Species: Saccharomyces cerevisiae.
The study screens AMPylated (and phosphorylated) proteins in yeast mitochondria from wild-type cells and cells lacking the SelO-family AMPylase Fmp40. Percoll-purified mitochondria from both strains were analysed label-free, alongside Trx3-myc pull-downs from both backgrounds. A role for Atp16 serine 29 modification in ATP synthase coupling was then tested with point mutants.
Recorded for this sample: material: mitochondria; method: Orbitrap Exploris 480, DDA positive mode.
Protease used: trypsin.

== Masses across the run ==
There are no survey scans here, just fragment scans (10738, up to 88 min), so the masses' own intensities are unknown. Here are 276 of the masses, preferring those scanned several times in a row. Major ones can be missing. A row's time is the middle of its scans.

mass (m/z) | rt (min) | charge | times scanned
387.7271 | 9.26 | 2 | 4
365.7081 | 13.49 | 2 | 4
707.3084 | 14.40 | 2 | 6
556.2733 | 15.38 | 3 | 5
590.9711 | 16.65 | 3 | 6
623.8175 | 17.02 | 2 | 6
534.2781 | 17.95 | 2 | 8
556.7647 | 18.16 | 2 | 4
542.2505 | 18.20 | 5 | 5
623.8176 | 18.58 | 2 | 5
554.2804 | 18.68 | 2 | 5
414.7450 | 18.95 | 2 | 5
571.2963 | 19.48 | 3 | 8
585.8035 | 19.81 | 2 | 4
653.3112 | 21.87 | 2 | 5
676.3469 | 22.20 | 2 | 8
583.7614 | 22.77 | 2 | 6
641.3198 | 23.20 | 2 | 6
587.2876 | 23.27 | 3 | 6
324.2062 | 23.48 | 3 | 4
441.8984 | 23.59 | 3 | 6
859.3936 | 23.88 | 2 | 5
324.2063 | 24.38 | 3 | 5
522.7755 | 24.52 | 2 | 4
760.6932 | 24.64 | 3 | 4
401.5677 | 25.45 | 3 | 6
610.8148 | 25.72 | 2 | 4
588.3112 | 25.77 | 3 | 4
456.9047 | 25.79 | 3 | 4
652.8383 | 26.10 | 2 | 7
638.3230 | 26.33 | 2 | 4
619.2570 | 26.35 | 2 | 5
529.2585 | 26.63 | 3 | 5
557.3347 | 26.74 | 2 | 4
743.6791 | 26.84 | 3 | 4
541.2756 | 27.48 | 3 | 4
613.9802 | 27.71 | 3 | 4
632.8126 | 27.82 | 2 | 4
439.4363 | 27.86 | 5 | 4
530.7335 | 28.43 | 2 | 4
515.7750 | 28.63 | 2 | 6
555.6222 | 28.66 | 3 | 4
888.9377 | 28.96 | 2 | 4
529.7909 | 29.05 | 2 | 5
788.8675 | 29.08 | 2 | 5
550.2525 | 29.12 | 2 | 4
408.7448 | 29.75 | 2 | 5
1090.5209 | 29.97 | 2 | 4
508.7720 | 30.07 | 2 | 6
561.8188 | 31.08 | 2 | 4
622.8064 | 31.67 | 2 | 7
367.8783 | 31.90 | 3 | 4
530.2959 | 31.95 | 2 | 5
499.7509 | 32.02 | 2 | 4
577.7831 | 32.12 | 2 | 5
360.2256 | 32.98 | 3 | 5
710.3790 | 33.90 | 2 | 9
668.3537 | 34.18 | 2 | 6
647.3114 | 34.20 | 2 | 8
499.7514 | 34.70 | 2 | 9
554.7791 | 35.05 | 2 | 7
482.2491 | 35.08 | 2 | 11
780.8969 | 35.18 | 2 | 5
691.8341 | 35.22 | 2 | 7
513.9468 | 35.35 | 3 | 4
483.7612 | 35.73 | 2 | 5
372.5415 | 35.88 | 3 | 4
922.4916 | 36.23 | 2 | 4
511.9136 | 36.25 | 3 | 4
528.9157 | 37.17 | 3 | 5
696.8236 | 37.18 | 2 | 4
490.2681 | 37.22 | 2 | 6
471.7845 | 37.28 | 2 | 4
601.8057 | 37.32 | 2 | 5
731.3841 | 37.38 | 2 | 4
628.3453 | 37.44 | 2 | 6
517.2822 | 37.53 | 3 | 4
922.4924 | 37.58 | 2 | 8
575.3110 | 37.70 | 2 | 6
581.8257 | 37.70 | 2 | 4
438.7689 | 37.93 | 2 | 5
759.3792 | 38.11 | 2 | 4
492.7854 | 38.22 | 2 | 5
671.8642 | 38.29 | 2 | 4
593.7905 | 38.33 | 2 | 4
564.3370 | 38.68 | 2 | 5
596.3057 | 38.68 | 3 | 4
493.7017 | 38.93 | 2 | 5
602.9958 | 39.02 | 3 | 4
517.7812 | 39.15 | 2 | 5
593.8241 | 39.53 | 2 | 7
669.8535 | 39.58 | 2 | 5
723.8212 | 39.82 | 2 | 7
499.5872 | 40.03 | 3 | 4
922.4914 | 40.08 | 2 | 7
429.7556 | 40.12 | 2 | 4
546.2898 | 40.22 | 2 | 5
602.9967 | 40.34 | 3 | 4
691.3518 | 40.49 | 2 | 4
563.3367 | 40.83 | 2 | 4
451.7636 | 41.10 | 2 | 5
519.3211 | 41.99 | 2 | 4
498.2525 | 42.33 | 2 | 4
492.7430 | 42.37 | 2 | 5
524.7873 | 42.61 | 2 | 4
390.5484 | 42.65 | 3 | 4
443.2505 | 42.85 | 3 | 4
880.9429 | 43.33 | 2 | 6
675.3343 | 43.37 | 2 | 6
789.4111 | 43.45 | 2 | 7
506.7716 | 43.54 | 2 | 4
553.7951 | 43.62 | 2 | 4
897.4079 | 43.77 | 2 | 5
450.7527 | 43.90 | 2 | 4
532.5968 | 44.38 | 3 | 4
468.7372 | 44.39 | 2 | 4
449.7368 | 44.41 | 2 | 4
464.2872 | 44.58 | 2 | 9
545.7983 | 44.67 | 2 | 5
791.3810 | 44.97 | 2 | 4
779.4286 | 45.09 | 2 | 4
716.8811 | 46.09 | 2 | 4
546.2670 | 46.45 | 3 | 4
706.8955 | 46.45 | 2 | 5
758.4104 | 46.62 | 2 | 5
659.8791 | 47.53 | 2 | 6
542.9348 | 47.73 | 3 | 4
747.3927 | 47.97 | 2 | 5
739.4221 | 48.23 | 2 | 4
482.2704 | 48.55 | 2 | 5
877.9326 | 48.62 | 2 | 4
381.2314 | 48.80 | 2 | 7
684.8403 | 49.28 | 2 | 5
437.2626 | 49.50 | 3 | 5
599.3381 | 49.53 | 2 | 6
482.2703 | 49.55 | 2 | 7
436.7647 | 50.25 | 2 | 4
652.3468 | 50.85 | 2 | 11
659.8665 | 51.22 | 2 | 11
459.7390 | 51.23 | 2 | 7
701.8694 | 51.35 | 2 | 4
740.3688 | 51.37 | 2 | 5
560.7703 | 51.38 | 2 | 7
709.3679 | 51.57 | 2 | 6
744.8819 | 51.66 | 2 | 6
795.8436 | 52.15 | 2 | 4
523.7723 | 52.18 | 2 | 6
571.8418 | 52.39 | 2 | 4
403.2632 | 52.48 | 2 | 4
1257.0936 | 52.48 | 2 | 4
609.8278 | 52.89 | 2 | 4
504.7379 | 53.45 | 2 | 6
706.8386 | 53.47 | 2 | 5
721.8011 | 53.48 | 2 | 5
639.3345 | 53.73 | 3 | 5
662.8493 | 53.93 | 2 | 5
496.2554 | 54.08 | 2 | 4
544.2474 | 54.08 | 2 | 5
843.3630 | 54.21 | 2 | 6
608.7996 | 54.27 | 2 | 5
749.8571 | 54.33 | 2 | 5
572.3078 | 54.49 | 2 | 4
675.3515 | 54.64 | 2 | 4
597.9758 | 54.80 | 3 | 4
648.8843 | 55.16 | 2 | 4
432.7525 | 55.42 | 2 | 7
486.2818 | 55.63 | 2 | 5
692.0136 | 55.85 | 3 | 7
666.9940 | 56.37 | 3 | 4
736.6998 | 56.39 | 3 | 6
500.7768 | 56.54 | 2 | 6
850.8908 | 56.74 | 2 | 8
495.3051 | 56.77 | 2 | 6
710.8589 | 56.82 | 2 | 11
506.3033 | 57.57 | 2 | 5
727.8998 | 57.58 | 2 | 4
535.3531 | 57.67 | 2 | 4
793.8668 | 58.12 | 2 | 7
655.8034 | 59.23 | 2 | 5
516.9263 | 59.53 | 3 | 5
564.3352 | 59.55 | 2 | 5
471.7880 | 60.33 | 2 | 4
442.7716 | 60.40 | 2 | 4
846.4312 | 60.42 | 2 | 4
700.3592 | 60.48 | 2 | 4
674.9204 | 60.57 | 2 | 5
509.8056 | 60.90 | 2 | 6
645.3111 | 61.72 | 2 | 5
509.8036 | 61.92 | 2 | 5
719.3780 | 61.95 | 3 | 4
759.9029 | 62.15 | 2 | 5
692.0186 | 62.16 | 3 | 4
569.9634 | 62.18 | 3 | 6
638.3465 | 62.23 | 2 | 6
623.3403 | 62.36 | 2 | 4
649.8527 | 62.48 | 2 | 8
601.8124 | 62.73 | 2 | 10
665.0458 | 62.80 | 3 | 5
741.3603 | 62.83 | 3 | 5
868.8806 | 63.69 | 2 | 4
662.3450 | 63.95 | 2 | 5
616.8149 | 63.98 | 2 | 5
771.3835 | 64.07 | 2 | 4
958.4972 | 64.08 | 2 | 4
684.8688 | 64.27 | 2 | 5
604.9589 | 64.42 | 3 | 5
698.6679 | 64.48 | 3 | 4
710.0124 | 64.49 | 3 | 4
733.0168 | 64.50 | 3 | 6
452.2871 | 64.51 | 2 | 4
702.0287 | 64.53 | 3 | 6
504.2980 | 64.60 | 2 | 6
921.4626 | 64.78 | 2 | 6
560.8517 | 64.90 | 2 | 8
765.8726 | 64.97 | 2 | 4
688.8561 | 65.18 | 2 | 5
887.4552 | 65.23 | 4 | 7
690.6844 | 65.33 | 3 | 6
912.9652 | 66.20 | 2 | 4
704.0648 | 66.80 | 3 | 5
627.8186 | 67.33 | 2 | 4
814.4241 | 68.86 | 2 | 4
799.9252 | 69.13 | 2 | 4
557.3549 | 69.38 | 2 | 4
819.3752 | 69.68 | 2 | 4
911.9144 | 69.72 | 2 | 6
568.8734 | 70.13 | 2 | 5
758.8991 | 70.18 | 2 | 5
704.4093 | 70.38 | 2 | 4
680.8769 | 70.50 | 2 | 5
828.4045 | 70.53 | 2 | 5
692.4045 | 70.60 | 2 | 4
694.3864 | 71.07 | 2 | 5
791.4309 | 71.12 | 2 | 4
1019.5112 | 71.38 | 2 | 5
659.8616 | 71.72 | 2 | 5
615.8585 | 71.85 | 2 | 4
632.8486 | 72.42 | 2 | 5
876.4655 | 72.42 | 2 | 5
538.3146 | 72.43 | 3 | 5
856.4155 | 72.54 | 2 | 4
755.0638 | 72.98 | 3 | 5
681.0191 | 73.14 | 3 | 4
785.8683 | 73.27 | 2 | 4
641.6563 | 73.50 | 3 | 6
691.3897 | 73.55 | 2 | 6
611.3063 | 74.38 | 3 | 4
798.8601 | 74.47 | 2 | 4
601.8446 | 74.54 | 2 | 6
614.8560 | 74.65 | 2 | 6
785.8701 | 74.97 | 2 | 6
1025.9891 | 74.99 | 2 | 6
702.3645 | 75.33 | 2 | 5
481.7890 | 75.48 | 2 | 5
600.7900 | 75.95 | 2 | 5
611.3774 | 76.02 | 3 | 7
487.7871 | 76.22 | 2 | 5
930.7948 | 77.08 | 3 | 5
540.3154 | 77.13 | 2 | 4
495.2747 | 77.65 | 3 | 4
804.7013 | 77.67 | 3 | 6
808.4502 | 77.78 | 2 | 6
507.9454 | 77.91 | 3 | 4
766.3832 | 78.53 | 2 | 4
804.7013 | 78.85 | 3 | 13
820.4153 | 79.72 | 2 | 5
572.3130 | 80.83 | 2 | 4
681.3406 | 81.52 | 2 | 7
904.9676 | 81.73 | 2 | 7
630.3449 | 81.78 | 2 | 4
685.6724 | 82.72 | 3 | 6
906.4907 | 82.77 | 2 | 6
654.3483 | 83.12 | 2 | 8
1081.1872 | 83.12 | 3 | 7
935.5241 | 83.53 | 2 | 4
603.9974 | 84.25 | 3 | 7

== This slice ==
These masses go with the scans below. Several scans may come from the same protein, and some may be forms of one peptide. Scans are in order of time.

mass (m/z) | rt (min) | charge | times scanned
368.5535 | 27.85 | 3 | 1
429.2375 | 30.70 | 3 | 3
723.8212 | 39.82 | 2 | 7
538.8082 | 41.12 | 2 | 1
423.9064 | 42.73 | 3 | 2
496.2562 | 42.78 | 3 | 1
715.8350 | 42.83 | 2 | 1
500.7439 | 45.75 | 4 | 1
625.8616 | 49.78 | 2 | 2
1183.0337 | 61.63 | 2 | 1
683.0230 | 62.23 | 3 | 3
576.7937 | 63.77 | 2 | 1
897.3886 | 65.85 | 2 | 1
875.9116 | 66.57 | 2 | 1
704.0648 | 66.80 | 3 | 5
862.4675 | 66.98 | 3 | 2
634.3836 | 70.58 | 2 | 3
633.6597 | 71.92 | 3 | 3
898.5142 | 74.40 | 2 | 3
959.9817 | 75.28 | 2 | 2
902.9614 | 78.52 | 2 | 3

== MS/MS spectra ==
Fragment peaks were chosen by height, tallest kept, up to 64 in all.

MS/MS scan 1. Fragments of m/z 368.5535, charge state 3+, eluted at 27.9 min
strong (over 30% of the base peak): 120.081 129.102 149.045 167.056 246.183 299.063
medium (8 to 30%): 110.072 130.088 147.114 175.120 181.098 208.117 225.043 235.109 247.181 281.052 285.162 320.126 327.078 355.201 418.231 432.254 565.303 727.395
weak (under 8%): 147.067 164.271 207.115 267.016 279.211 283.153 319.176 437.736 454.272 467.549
Proposed sequence: IKPTVFGDVK
Certainty: 0.85
Other contenders: nothing close
Source protein: Potassium-activated aldehyde dehydrogenase, mitochondrial (ALD4, P46367)
Interpreted peaks: [(120.08, "Imm-F"), (129.10, "y(1)-18"), (130.09, "y(1)-17"), (147.11, "y(1)"), (246.18, "y(2)"), (283.15, "y(5)^2+"), (320.13, "FGD internal"), (418.23, "y(4)"), (565.30, "y(5)")]

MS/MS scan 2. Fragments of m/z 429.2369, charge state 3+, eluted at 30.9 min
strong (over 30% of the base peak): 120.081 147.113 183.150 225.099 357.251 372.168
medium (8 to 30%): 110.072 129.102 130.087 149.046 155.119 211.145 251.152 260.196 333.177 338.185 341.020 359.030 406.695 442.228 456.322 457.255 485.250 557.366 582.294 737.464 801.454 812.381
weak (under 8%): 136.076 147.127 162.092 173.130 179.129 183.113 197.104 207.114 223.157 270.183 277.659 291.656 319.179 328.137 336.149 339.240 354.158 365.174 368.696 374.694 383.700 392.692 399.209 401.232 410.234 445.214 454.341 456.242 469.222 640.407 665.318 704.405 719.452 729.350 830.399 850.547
Proposed sequence: FSHLPM(ox)TVPIK
Certainty: 0.99
Other contenders: nothing close
Source protein: Potassium-activated aldehyde dehydrogenase, mitochondrial (ALD4, P46367)
Interpreted peaks: [(110.07, "Imm-H"), (120.08, "Imm-F"), (129.10, "y(1)-18"), (130.09, "y(1)-17"), (147.11, "y(1)"), (179.13, "y(3)^2+"), (183.15, "LP-28 internal"), (197.10, "SH-28 internal"), (207.11, "a(2)"), (211.15, "LP internal"), (223.16, "HL-28 internal"), (225.10, "SH internal"), (251.15, "HL internal"), (260.20, "y(2)"), (270.18, "y(5)-18^2+"), (291.66, "b(5)^2+"), (338.19, "SHL internal"), (339.24, "y(3)-18"), (354.16, "b(3)-18"), (357.25, "y(3)"), (365.17, "b(6)^2+"), (372.17, "b(3)"), (401.23, "y(7)^2+"), (406.70, "b(7)-18^2+"), (445.21, "PM(ox)TV internal"), (456.32, "y(4)"), (457.26, "a(4)"), (485.25, "b(4)"), (557.37, "y(5)"), (640.41, "y(6)-64"), (704.41, "y(6)"), (729.35, "b(6)"), (737.46, "y(7)-64"), (801.45, "y(7)"), (812.38, "b(7)-18"), (830.40, "b(7)"), (850.55, "y(8)-64")]

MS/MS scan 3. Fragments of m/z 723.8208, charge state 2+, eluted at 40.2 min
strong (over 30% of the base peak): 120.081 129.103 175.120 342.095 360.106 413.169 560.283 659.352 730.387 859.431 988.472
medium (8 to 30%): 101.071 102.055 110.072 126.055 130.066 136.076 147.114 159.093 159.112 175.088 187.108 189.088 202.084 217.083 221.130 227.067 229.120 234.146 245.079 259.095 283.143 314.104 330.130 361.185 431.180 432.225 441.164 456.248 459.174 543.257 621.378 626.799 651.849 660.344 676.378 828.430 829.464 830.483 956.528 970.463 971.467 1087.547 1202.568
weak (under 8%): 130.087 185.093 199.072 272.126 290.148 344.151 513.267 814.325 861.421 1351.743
Proposed sequence: EDDVEEAVQAADR
Certainty: 0.99
Other contenders: nothing close
Source protein: Potassium-activated aldehyde dehydrogenase, mitochondrial (ALD4, P46367)
Interpreted peaks: [(101.07, "Imm-Q"), (102.06, "a(1)"), (175.12, "y(1)"), (217.08, "a(2)"), (227.07, "b(2)-18"), (229.12, "VE internal"), (245.08, "b(2)"), (259.10, "EE internal"), (290.15, "y(2)"), (330.13, "DDV internal"), (342.10, "b(3)-18"), (360.11, "b(3)"), (361.19, "y(3)"), (431.18, "a(4)"), (432.23, "y(4)"), (441.16, "b(4)-18"), (459.17, "b(4)"), (543.26, "y(5)-17"), (560.28, "y(5)"), (659.35, "y(6)"), (730.39, "y(7)"), (859.43, "y(8)"), (970.46, "y(9)-18"), (971.47, "y(9)-18 isotope"), (988.47, "y(9)"), (1087.55, "y(10)"), (1202.57, "y(11)")]

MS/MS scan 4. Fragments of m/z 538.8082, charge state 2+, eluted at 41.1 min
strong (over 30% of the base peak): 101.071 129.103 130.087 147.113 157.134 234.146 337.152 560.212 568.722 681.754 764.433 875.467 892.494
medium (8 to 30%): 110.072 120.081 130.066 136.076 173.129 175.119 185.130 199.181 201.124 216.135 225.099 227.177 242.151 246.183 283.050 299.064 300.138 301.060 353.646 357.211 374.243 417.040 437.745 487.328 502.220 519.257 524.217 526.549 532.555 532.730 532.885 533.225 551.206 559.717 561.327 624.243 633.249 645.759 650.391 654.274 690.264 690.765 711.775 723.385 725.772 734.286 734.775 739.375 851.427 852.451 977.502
Proposed sequence: ALQNYLQVK
Certainty: 0.99
Other contenders: nothing close
Source protein: Potassium-activated aldehyde dehydrogenase, mitochondrial (ALD4, P46367)
Interpreted peaks: [(101.07, "Imm-Q"), (129.10, "y(1)-18"), (130.09, "y(1)-17"), (136.08, "Imm-Y"), (147.11, "y(1)"), (157.13, "a(2)"), (185.13, "b(2)"), (246.18, "y(2)"), (357.21, "y(3)-17"), (374.24, "y(3)"), (487.33, "y(4)"), (519.26, "LQNY internal"), (650.39, "y(5)"), (764.43, "y(6)"), (875.47, "y(7)-17"), (892.49, "y(7)")]

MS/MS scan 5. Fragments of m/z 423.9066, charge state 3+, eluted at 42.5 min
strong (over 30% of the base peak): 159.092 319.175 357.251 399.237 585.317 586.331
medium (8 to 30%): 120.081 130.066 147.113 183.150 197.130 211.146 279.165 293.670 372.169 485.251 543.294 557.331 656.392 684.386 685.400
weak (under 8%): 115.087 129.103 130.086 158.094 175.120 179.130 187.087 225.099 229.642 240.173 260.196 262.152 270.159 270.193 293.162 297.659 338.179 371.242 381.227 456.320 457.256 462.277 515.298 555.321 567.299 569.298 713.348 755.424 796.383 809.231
Compared with scan 2, this peptide measures about 15.99 Da lighter. Recurring here: that scan's b(3), b(4), y(1), y(2), y(3), y(3)^2+ and y(4). Shifted by that mass: that scan's b(6) to 713.35.
Proposed sequence: FSHLPMTVPIK
Certainty: 0.99
Other contenders: nothing close
Source protein: Potassium-activated aldehyde dehydrogenase, mitochondrial (ALD4, P46367)
Interpreted peaks: [(120.08, "Imm-F"), (129.10, "y(1)-18"), (130.09, "y(1)-17"), (147.11, "y(1)"), (179.13, "y(3)^2+"), (260.20, "y(2)"), (357.25, "y(3)"), (372.17, "b(3)"), (456.32, "y(4)"), (457.26, "a(4)"), (485.25, "b(4)"), (713.35, "b(6)"), (796.38, "b(7)-18")]

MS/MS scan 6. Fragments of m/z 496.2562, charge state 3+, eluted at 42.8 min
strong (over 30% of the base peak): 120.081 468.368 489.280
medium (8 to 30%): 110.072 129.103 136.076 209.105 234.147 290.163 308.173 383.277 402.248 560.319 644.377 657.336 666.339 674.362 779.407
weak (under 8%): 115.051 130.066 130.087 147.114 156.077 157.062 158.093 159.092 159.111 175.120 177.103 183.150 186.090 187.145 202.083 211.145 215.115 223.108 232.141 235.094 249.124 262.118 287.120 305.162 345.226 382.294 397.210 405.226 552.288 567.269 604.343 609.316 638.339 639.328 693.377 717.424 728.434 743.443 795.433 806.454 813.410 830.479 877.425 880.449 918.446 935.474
Proposed sequence: HAVPFGGFNASGLGR
Certainty: 0.99
Other contenders: nothing close
Source protein: Potassium-activated aldehyde dehydrogenase, mitochondrial (ALD4, P46367)
Interpreted peaks: [(110.07, "Imm-H"), (115.05, "GG internal"), (120.08, "Imm-F"), (158.09, "y(1)-17"), (175.12, "y(1)"), (186.09, "NA internal"), (209.11, "b(2)"), (215.12, "y(2)-17"), (232.14, "y(2)"), (262.12, "FN internal"), (290.16, "b(3)-18"), (305.16, "b(6)^2+"), (308.17, "b(3)"), (345.23, "y(3)"), (402.25, "y(4)"), (405.23, "b(4)"), (489.28, "y(5)"), (560.32, "y(6)"), (609.32, "b(6)"), (657.34, "y(7)-17"), (666.34, "b(7)"), (674.36, "y(7)"), (813.41, "b(8)"), (918.45, "y(10)-17"), (935.47, "y(10)")]

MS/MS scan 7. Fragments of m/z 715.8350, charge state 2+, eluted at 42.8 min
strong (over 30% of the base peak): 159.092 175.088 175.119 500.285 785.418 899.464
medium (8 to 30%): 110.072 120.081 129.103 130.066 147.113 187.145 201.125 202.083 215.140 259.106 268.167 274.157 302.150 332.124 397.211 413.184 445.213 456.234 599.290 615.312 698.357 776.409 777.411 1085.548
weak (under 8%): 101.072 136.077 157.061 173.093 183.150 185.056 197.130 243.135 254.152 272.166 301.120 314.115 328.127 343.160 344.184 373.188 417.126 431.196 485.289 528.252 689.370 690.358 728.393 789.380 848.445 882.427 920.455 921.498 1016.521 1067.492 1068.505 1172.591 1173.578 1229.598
Proposed sequence: SNGSWNGIDPIDR
Certainty: 0.99
Other contenders: nothing close
Source protein: Potassium-activated aldehyde dehydrogenase, mitochondrial (ALD4, P46367)
Interpreted peaks: [(159.09, "Imm-W"), (175.12, "y(1)"), (185.06, "b(2)-17"), (202.08, "b(2)"), (259.11, "b(3)"), (328.13, "b(4)-18"), (500.29, "y(4)"), (615.31, "y(5)"), (728.39, "y(6)"), (785.42, "y(7)"), (882.43, "y(8)-17"), (899.46, "y(8)"), (1068.51, "y(9)-17"), (1085.55, "y(9)"), (1172.59, "y(10)"), (1229.60, "y(11)")]

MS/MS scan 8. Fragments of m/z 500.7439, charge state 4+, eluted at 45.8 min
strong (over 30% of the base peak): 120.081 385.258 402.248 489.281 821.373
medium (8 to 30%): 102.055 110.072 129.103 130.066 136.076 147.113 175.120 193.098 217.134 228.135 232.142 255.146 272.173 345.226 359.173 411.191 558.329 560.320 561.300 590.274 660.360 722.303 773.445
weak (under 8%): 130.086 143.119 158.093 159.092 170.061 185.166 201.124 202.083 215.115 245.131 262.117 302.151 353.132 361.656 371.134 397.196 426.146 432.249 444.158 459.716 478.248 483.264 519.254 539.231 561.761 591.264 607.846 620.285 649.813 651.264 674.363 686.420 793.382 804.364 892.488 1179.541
Against scan 6, this peptide measures about 513.20 Da heavier. The peaks in common include that scan's y(1), y(2), y(3), y(4), y(5), y(6) and y(7). Shifted by that mass, divided by the ion's charge: that scan's b(2) to 722.30 (b(6) here), b(3) to 821.37 (b(7) here), b(6)^2+ to 561.76 (b(10)^2+ here), b(7) to 1179.54 (b(11) here).
Proposed sequence: NDFHHAVPFGGFNASGLGR
Certainty: 0.99
Other contenders: nothing close
Source protein: Potassium-activated aldehyde dehydrogenase, mitochondrial (ALD4, P46367)
Interpreted peaks: [(110.07, "Imm-H"), (120.08, "Imm-F"), (158.09, "y(1)-17"), (175.12, "y(1)"), (202.08, "a(2)"), (215.12, "y(2)-17"), (217.13, "PF-28 internal"), (228.14, "GLG internal"), (232.14, "y(2)"), (245.13, "PF internal"), (302.15, "PFG internal"), (345.23, "y(3)"), (359.17, "PFGG internal"), (361.66, "b(6)^2+"), (402.25, "y(4)"), (411.19, "b(7)^2+"), (459.72, "b(8)^2+"), (489.28, "y(5)"), (560.32, "y(6)"), (561.76, "b(10)^2+"), (590.27, "b(11)^2+"), (620.29, "PFGGFN internal"), (651.26, "b(5)"), (674.36, "y(7)"), (722.30, "b(6)"), (793.38, "a(7)"), (821.37, "b(7)"), (1179.54, "b(11)")]

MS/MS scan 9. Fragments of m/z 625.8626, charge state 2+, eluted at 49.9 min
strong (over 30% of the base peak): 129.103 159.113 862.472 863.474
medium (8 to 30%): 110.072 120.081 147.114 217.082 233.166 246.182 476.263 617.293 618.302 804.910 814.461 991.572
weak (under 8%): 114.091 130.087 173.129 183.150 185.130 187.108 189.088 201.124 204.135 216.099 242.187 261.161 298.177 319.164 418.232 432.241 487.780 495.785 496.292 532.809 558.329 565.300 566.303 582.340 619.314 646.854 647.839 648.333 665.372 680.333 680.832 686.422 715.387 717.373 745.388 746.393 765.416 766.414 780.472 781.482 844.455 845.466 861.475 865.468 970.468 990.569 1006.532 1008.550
Relative to scan 1, this peptide measures about 147.07 Da heavier. Recurring here: that scan's y(1), y(2), y(4) and y(5).
Proposed sequence: FIKPTVFGDVK
Certainty: 0.99
Other contenders: nothing close
Source protein: Potassium-activated aldehyde dehydrogenase, mitochondrial (ALD4, P46367)
Interpreted peaks: [(120.08, "Imm-F"), (129.10, "y(1)-18"), (130.09, "y(1)-17"), (147.11, "y(1)"), (233.17, "a(2)"), (246.18, "y(2)"), (261.16, "b(2)"), (298.18, "PTV internal"), (418.23, "y(4)"), (495.79, "y(9)^2+"), (565.30, "y(5)"), (617.29, "PTVFGD internal"), (686.42, "b(6)"), (765.42, "y(7)"), (844.46, "y(8)-18"), (862.47, "y(8)"), (990.57, "y(9)")]

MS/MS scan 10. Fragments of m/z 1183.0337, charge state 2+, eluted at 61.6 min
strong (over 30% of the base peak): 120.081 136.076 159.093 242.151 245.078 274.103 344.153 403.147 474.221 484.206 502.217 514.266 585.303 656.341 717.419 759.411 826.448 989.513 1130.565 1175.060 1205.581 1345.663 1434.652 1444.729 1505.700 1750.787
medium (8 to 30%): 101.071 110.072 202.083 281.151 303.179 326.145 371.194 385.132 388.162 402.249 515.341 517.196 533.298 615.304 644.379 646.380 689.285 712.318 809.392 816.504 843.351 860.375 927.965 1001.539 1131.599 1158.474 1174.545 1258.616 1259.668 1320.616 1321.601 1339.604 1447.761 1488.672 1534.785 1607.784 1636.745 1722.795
Proposed sequence: SADEVINMANDSEYGLAAGIHTS
Certainty: 0.99
Other contenders: nothing close
Source protein: Potassium-activated aldehyde dehydrogenase, mitochondrial (ALD4, P46367)
Interpreted peaks: [(110.07, "Imm-H"), (136.08, "Imm-Y"), (242.15, "GLA internal"), (245.08, "DE internal"), (274.10, "b(3)"), (326.15, "y(3)-18"), (344.15, "y(3)"), (385.13, "b(4)-18"), (403.15, "b(4)"), (474.22, "a(5)"), (484.21, "b(5)-18"), (502.22, "b(5)"), (514.27, "y(5)"), (585.30, "y(6)"), (615.30, "b(6)"), (656.34, "y(7)"), (712.32, "b(7)-17"), (826.45, "y(9)"), (843.35, "b(8)-17"), (860.38, "b(8)"), (989.51, "y(10)"), (1174.55, "p-17^2+"), (1205.58, "y(12)"), (1320.62, "y(13)"), (1434.65, "y(14)"), (1488.67, "y(15)-17"), (1505.70, "y(15)"), (1636.75, "y(16)"), (1750.79, "y(17)")]

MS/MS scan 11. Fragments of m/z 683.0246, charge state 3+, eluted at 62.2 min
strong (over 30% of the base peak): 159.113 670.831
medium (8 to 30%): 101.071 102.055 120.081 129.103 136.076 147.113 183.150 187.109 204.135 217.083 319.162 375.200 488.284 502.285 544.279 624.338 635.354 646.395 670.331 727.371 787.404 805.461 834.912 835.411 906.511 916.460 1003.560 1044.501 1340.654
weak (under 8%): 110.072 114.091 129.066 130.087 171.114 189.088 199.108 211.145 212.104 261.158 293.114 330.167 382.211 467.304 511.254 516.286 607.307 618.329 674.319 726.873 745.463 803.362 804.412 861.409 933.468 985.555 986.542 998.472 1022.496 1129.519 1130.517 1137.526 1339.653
Proposed sequence: LPNGLEYEQPTGLFINNK
Certainty: 0.99
Other contenders: nothing close
Source protein: Potassium-activated aldehyde dehydrogenase, mitochondrial (ALD4, P46367)
Interpreted peaks: [(101.07, "Imm-Q"), (102.06, "Imm-E"), (120.08, "Imm-F"), (129.10, "y(1)-18"), (130.09, "y(1)-17"), (136.08, "Imm-Y"), (147.11, "y(1)"), (183.15, "a(2)"), (211.15, "b(2)"), (261.16, "y(2)"), (375.20, "y(3)"), (382.21, "b(4)"), (488.28, "y(4)"), (502.29, "y(9)^2+"), (511.25, "PNGLE internal"), (516.29, "PTGLF internal"), (607.31, "b(6)-17"), (618.33, "y(5)-17"), (624.34, "b(6)"), (635.35, "y(5)"), (674.32, "PNGLEY internal"), (787.40, "b(7)"), (805.46, "y(7)"), (906.51, "y(8)"), (985.56, "y(9)-18"), (986.54, "y(9)-17"), (1003.56, "y(9)"), (1044.50, "b(9)")]

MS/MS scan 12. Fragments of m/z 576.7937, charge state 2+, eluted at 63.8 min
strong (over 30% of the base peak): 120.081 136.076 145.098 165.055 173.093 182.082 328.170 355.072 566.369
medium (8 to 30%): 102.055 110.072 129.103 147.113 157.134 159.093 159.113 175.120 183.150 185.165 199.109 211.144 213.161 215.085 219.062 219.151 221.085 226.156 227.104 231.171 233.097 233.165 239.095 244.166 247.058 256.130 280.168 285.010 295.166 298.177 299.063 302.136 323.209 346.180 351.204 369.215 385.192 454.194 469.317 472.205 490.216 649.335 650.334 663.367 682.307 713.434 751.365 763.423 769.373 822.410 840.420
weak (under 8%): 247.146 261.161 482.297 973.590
Proposed sequence: TAESTPLSALY
Certainty: 0.99
Other contenders: nothing close
Source protein: Potassium-activated aldehyde dehydrogenase, mitochondrial (ALD4, P46367)
Interpreted peaks: [(102.06, "Imm-E"), (136.08, "Imm-Y"), (145.10, "a(2)"), (173.09, "b(2)"), (182.08, "y(1)"), (280.17, "PLS-18 internal"), (295.17, "y(2)"), (298.18, "PLS internal"), (302.14, "b(3)"), (369.22, "PLSA internal"), (472.21, "b(5)-18"), (482.30, "PLSAL internal"), (490.22, "b(5)"), (663.37, "y(6)"), (769.37, "b(8)-18"), (840.42, "b(9)-18")]

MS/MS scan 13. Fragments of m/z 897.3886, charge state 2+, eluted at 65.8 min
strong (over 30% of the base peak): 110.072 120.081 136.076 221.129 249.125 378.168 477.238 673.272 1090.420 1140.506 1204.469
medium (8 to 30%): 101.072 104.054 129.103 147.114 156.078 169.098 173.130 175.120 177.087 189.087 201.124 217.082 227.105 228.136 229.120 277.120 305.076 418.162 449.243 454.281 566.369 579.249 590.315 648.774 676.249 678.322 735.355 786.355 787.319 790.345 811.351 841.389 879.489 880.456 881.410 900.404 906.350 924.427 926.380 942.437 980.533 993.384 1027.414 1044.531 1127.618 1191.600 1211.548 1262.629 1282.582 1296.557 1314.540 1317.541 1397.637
Proposed sequence: TFEVINPSTEEEIC(mmts)H
Certainty: 0.99
Other contenders: nothing close
Source protein: Potassium-activated aldehyde dehydrogenase, mitochondrial (ALD4, P46367)
Interpreted peaks: [(110.07, "Imm-H"), (120.08, "Imm-F"), (156.08, "y(1)"), (189.09, "ST internal"), (201.12, "EV-28 internal"), (221.13, "a(2)"), (228.14, "IN internal"), (229.12, "EV internal"), (249.13, "b(2)"), (277.12, "FE internal"), (305.08, "y(2)"), (378.17, "b(3)"), (418.16, "y(3)"), (449.24, "a(4)"), (477.24, "b(4)"), (590.32, "b(5)"), (673.27, "PSTEEE internal"), (676.25, "y(5)"), (906.35, "y(7)"), (993.38, "y(8)"), (1090.42, "y(9)"), (1204.47, "y(10)"), (1317.54, "y(11)")]

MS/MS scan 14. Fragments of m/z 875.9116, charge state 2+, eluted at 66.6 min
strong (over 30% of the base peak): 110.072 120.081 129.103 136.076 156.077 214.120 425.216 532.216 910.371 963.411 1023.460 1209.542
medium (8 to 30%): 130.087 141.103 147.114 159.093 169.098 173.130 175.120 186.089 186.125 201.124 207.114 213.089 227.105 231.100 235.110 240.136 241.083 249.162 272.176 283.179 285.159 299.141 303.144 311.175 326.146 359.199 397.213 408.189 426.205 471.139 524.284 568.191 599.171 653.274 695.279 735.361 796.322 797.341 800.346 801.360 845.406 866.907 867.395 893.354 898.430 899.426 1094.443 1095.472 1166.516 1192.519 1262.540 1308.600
Proposed sequence: VNAGTVWINTYNDFH
Certainty: 0.99
Other contenders: nothing close
Source protein: Potassium-activated aldehyde dehydrogenase, mitochondrial (ALD4, P46367)
Interpreted peaks: [(110.07, "Imm-H"), (120.08, "Imm-F"), (136.08, "Imm-Y"), (156.08, "y(1)"), (159.09, "Imm-W"), (173.13, "TV-28 internal"), (186.09, "NA internal"), (186.13, "a(2)"), (201.12, "TV internal"), (214.12, "b(2)"), (285.16, "b(3)"), (303.14, "y(2)"), (425.22, "b(5)-18"), (426.21, "b(5)-17"), (524.28, "b(6)-18"), (532.22, "y(4)"), (695.28, "y(5)"), (796.32, "y(6)"), (866.91, "p-18^2+"), (867.40, "p-17^2+"), (893.35, "y(7)-17"), (910.37, "y(7)"), (1023.46, "y(8)"), (1192.52, "y(9)-17"), (1209.54, "y(9)"), (1308.60, "y(10)")]

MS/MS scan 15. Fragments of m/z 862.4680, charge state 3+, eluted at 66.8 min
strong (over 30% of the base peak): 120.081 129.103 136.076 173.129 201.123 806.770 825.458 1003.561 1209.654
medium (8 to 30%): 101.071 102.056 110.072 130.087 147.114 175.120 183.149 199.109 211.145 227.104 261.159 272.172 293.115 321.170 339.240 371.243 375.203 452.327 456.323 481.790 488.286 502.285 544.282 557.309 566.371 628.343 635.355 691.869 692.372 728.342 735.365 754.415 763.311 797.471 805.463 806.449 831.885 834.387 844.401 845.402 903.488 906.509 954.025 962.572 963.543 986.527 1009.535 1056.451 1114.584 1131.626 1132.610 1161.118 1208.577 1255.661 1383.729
Compared with scan 11, the neutral mass is about 538.33 Da heavier. Shared peaks include that scan's y(2), y(3), y(4), y(5), y(7), y(8), y(9) and y(9)^2+.
Proposed sequence: TVPIKLPNGLEYEQPTGLFINNK
Certainty: 0.90
Other contenders: nothing close
Source protein: Potassium-activated aldehyde dehydrogenase, mitochondrial (ALD4, P46367)
Interpreted peaks: [(101.07, "Imm-Q"), (102.06, "Imm-E"), (120.08, "Imm-F"), (129.10, "y(1)-18"), (130.09, "y(1)-17"), (136.08, "Imm-Y"), (147.11, "y(1)"), (173.13, "a(2)"), (183.15, "PI-28 internal"), (199.11, "PT internal"), (201.12, "b(2)"), (211.15, "PI internal"), (261.16, "y(2)"), (293.12, "EY internal"), (339.24, "PIK internal"), (375.20, "y(3)"), (452.33, "PIKL internal"), (488.29, "y(4)"), (502.29, "y(9)^2+"), (557.31, "y(10)-18^2+"), (635.36, "y(5)"), (805.46, "y(7)"), (906.51, "y(8)"), (986.53, "y(9)-17"), (1003.56, "y(9)"), (1131.63, "y(10)")]

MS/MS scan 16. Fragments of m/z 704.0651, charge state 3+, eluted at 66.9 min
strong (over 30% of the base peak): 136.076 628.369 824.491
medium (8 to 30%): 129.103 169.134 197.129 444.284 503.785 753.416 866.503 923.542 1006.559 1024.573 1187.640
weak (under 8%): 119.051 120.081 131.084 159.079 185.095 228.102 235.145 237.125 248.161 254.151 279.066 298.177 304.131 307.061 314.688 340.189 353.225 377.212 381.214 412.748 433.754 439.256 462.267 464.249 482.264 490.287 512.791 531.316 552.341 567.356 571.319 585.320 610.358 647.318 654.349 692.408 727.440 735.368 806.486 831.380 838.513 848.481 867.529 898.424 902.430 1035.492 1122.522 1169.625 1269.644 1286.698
Proposed sequence: DAKPIEVLGTYVPVPSPVTK
Certainty: 0.99
Other contenders: nothing close
Source protein: Small ribosomal subunit protein bS16m (MRPS16, Q02608)
Interpreted peaks: [(129.10, "y(1)-18"), (136.08, "Imm-Y"), (159.08, "a(2)"), (169.13, "VP-28 internal"), (185.10, "PS internal"), (197.13, "VP internal"), (248.16, "y(2)"), (254.15, "b(5)-18^2+"), (298.18, "PVT internal"), (314.69, "y(6)^2+"), (340.19, "PIE internal"), (377.21, "b(7)^2+"), (381.21, "PVPS internal"), (412.75, "y(8)^2+"), (433.75, "b(8)^2+"), (439.26, "PIEV internal"), (444.28, "y(4)"), (462.27, "b(9)^2+"), (482.26, "PSPVT internal"), (503.79, "b(10)-18^2+"), (512.79, "b(10)^2+"), (531.32, "y(5)"), (552.34, "PIEVL internal"), (585.32, "b(11)-18^2+"), (610.36, "y(6)-18"), (628.37, "y(6)"), (654.35, "b(6)"), (727.44, "y(7)"), (753.42, "b(7)"), (806.49, "y(8)-18"), (824.49, "y(8)"), (866.50, "b(8)"), (1006.56, "b(10)-18"), (1024.57, "b(10)"), (1169.63, "b(11)-18"), (1187.64, "b(11)"), (1286.70, "b(12)")]

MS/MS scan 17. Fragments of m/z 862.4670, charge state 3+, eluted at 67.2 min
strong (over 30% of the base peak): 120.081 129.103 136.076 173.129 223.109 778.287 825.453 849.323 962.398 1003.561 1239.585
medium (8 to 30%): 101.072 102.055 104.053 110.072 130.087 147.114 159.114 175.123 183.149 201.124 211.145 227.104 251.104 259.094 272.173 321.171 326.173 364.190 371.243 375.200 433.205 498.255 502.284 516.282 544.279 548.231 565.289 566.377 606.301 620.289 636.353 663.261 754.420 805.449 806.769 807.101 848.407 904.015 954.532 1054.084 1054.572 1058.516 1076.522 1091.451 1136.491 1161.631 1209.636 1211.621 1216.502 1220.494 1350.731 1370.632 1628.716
Same precursor as scan 15 and at about the same time. Shared peaks include that scan's b(2), y(1), y(3), y(9) and y(9)^2+.
Proposed sequence: TVPIKLPNGLEYEQPTGLFINNK
Certainty: 0.55
Other contenders: nothing close
Source protein: Potassium-activated aldehyde dehydrogenase, mitochondrial (ALD4, P46367), if the peptide is right
Interpreted peaks: [(101.07, "Imm-Q"), (102.06, "Imm-E"), (120.08, "Imm-F"), (129.10, "y(1)-18"), (130.09, "y(1)-17"), (136.08, "Imm-Y"), (147.11, "y(1)"), (173.13, "a(2)"), (201.12, "b(2)"), (375.20, "y(3)"), (502.28, "y(9)^2+"), (516.28, "PTGLF internal"), (1003.56, "y(9)")]

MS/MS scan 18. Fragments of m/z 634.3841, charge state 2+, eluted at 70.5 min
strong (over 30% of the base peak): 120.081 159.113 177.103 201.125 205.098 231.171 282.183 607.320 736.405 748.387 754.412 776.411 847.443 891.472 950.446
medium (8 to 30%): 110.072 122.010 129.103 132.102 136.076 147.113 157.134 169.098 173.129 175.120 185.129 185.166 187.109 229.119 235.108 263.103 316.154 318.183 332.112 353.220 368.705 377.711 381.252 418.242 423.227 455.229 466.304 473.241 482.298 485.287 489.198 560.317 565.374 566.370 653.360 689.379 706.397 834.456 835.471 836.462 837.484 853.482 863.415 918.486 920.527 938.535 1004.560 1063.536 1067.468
Proposed sequence: IAPALVTGNTVVL
Certainty: 0.99
Other contenders: nothing close
Source protein: Potassium-activated aldehyde dehydrogenase, mitochondrial (ALD4, P46367)
Interpreted peaks: [(132.10, "y(1)"), (157.13, "a(2)"), (185.13, "b(2)"), (231.17, "y(2)"), (282.18, "b(3)"), (353.22, "b(4)"), (466.30, "b(5)"), (565.37, "b(6)"), (837.48, "b(9)"), (920.53, "b(10)-18"), (938.54, "b(10)")]

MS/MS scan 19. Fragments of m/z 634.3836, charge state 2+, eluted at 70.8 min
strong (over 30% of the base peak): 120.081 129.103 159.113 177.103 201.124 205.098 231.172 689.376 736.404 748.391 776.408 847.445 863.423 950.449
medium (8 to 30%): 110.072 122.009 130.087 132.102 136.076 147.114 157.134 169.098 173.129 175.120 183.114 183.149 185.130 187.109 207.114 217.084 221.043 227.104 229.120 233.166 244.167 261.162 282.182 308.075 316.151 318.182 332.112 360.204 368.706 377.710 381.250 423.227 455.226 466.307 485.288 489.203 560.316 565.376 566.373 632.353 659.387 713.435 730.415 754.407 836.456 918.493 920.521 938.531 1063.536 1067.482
The same precursor as scan 18 and at about the same time. The peaks in common include scan 18's b(2), b(3), b(5), b(6), b(10), y(1) and y(2).
Proposed sequence: IAPALVTGNTVVL
Certainty: 0.90
Other contenders: nothing close
Source protein: Potassium-activated aldehyde dehydrogenase, mitochondrial (ALD4, P46367)
Interpreted peaks: [(132.10, "y(1)"), (157.13, "a(2)"), (185.13, "b(2)"), (231.17, "y(2)"), (282.18, "b(3)"), (466.31, "b(5)"), (565.38, "b(6)"), (920.52, "b(10)-18"), (938.53, "b(10)")]

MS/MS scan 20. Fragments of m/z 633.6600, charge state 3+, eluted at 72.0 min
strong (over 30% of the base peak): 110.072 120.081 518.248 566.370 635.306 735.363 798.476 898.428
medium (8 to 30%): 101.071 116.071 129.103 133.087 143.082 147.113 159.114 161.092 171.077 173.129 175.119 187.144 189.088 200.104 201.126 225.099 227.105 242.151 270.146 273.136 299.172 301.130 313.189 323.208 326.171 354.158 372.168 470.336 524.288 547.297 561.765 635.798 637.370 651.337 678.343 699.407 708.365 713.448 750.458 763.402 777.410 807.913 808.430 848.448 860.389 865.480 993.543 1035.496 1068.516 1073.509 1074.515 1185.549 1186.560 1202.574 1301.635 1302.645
Proposed sequence: none found

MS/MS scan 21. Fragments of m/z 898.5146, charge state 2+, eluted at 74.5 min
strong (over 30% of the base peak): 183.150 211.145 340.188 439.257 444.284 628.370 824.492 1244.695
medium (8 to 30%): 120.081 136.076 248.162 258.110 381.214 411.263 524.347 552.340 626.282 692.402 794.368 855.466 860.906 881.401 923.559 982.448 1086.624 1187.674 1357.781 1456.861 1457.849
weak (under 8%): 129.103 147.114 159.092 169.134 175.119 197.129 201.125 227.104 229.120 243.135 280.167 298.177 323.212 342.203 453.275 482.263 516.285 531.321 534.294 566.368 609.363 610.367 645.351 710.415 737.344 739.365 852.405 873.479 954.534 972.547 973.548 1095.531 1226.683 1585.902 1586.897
Against scan 16, the neutral mass is about 314.16 Da lighter. Recurring here: that scan's y(2), y(4), y(5), y(6) and y(8). Moved by the same mass: scan 16's b(6) to 340.19 (b(3) here), b(7) to 439.26 (b(4) here), b(8) to 552.34 (b(5) here), b(10) to 710.42 (b(7) here), b(11) to 873.48 (b(8) here).
Proposed sequence: PIEVLGTYVPVPSPVTK
Certainty: 0.99
Other contenders: nothing close
Source protein: Small ribosomal subunit protein bS16m (MRPS16, Q02608)
Interpreted peaks: [(129.10, "y(1)-18"), (136.08, "Imm-Y"), (147.11, "y(1)"), (169.13, "VP-28 internal"), (183.15, "a(2)"), (197.13, "VP internal"), (201.13, "VT internal"), (211.15, "b(2)"), (229.12, "EV internal"), (243.14, "IE internal"), (248.16, "y(2)"), (280.17, "PVT-18 internal"), (298.18, "PVT internal"), (340.19, "b(3)"), (342.20, "IEV internal"), (381.21, "PVPS internal"), (411.26, "a(4)"), (439.26, "b(4)"), (444.28, "y(4)"), (453.28, "y(9)-18^2+"), (482.26, "PSPVT internal"), (524.35, "a(5)"), (531.32, "y(5)"), (552.34, "b(5)"), (609.36, "b(6)"), (628.37, "y(6)"), (692.40, "b(7)-18"), (710.42, "b(7)"), (824.49, "y(8)"), (855.47, "b(8)-18"), (873.48, "b(8)"), (923.56, "y(9)"), (954.53, "b(9)-18"), (972.55, "b(9)"), (973.55, "b(9) isotope"), (1086.62, "y(10)"), (1187.67, "y(11)"), (1226.68, "y(12)-18"), (1244.70, "y(12)"), (1357.78, "y(13)"), (1456.86, "y(14)"), (1585.90, "y(15)"), (1586.90, "y(15) isotope")]

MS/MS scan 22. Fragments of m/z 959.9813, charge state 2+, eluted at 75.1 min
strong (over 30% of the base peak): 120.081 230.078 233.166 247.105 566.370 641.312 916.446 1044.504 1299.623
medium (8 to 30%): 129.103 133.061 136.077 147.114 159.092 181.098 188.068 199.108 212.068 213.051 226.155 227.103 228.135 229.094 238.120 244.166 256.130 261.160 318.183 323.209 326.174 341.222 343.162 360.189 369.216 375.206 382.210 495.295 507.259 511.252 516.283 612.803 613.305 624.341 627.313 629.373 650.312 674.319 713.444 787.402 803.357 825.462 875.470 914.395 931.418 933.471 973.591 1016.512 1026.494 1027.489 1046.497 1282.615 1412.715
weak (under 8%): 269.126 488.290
Relative to scan 11, the neutral mass is about 128.10 Da lighter. Shared peaks include that scan's b(4), b(6), b(7) and b(9). Moved by the same mass: scan 11's y(4) to 360.19 (y(3) here), y(5) to 507.26 (y(4) here), y(9) to 875.47 (y(8) here).
Proposed sequence: LPNGLEYEQPTGLFINN
Certainty: 0.99
Other contenders: nothing close
Source protein: Potassium-activated aldehyde dehydrogenase, mitochondrial (ALD4, P46367)
Interpreted peaks: [(120.08, "Imm-F"), (133.06, "y(1)"), (136.08, "Imm-Y"), (181.10, "PT-18 internal"), (199.11, "PT internal"), (228.14, "IN internal"), (229.09, "y(2)-18"), (230.08, "y(2)-17"), (233.17, "LF-28 internal"), (238.12, "PTG-18 internal"), (247.11, "y(2)"), (256.13, "PTG internal"), (261.16, "LF internal"), (269.13, "PNG internal"), (318.18, "GLF internal"), (343.16, "y(3)-17"), (360.19, "y(3)"), (369.22, "PTGL internal"), (375.21, "FIN internal"), (382.21, "b(4)"), (488.29, "LFIN internal"), (495.30, "b(5)"), (507.26, "y(4)"), (511.25, "PNGLE internal"), (516.28, "PTGLF internal"), (624.34, "b(6)"), (629.37, "PTGLFI internal"), (674.32, "PNGLEY internal"), (787.40, "b(7)"), (875.47, "y(8)"), (916.45, "b(8)"), (1016.51, "a(9)"), (1026.49, "b(9)-18"), (1044.50, "b(9)"), (1299.62, "b(12)"), (1412.72, "b(13)")]

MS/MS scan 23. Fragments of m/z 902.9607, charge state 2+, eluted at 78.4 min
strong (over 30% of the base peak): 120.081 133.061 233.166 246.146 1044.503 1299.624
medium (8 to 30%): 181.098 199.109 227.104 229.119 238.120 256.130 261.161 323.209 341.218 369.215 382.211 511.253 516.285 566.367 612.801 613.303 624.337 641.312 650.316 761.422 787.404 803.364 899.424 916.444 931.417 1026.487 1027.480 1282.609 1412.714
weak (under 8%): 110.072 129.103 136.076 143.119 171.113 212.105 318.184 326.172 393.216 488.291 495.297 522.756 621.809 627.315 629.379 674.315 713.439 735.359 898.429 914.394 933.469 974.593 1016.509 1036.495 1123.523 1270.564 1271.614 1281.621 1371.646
Compared with scan 22, the neutral mass is about 114.04 Da lighter. Shared peaks include that scan's b(5), b(6), b(7), b(8), b(9), b(12), b(13) and y(1). Shifted by that mass: that scan's y(3) to 246.15 (y(2) here), y(4) to 393.22 (y(3) here), y(8) to 761.42 (y(7) here).
Proposed sequence: LPNGLEYEQPTGLFIN
Certainty: 0.98
Other contenders: nothing close
Source protein: Potassium-activated aldehyde dehydrogenase, mitochondrial (ALD4, P46367)
Interpreted peaks: [(120.08, "Imm-F"), (133.06, "y(1)"), (136.08, "Imm-Y"), (143.12, "GL-28 internal"), (171.11, "GL internal"), (181.10, "PT-18 internal"), (199.11, "PT internal"), (212.11, "PN internal"), (229.12, "y(2)-17"), (233.17, "LF-28 internal"), (238.12, "PTG-18 internal"), (246.15, "y(2)"), (256.13, "PTG internal"), (261.16, "LF internal"), (318.18, "GLF internal"), (369.22, "PTGL internal"), (382.21, "b(4)"), (393.22, "y(3)"), (488.29, "y(4)-18"), (495.30, "b(5)"), (511.25, "PNGLE internal"), (516.29, "PTGLF internal"), (624.34, "b(6)"), (674.32, "PNGLEY internal"), (761.42, "y(7)"), (787.40, "b(7)"), (898.43, "b(8)-18"), (899.42, "b(8)-17"), (916.44, "b(8)"), (1016.51, "a(9)"), (1026.49, "b(9)-18"), (1027.48, "b(9)-17"), (1044.50, "b(9)"), (1281.62, "b(12)-18"), (1282.61, "b(12)-17"), (1299.62, "b(12)"), (1412.71, "b(13)")]

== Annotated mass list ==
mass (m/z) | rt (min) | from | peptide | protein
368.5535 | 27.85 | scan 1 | IKPTVFGDVK | ALD4
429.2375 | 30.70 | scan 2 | FSHLPM(ox)TVPIK | ALD4
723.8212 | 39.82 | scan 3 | EDDVEEAVQAADR | ALD4
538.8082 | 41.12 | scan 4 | ALQNYLQVK | ALD4
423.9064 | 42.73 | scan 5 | FSHLPMTVPIK | ALD4
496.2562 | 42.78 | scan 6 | HAVPFGGFNASGLGR | ALD4
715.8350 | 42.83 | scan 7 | SNGSWNGIDPIDR | ALD4
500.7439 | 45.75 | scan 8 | NDFHHAVPFGGFNASGLGR | ALD4
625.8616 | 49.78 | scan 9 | FIKPTVFGDVK | ALD4
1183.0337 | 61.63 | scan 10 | SADEVINMANDSEYGLAAGIHTS | ALD4
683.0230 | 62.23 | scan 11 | LPNGLEYEQPTGLFINNK | ALD4
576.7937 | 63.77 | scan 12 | TAESTPLSALY | ALD4
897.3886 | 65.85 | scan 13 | TFEVINPSTEEEIC(mmts)H | ALD4
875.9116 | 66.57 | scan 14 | VNAGTVWINTYNDFH | ALD4
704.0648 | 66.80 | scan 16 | DAKPIEVLGTYVPVPSPVTK | MRPS16
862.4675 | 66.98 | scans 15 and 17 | TVPIKLPNGLEYEQPTGLFINNK | ALD4
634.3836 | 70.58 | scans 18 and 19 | IAPALVTGNTVVL | ALD4
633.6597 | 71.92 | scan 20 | not assigned | -
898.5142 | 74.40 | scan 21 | PIEVLGTYVPVPSPVTK | MRPS16
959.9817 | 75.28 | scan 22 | LPNGLEYEQPTGLFINN | ALD4
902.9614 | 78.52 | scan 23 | LPNGLEYEQPTGLFIN | ALD4

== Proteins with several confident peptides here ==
- Scans 1, 2, 3, 4, 5, 6, 7, 8, 9, 10, 11, 12, 13, 14, 15, 18, 19, 22 and 23: 17 peptides of Potassium-activated aldehyde dehydrogenase, mitochondrial (ALD4, P46367). These scans cover residues 24-52, 61-75, 81-93, 96-108, 202-214, 216-226, 402-412, 434-456, 468-497 and 503-511 of its 519 residues. Scan 17 may belong here too.
- Scans 16 and 21: 2 peptides of Small ribosomal subunit protein bS16m (MRPS16, Q02608). These scans cover residues 33-52 of its 121 residues.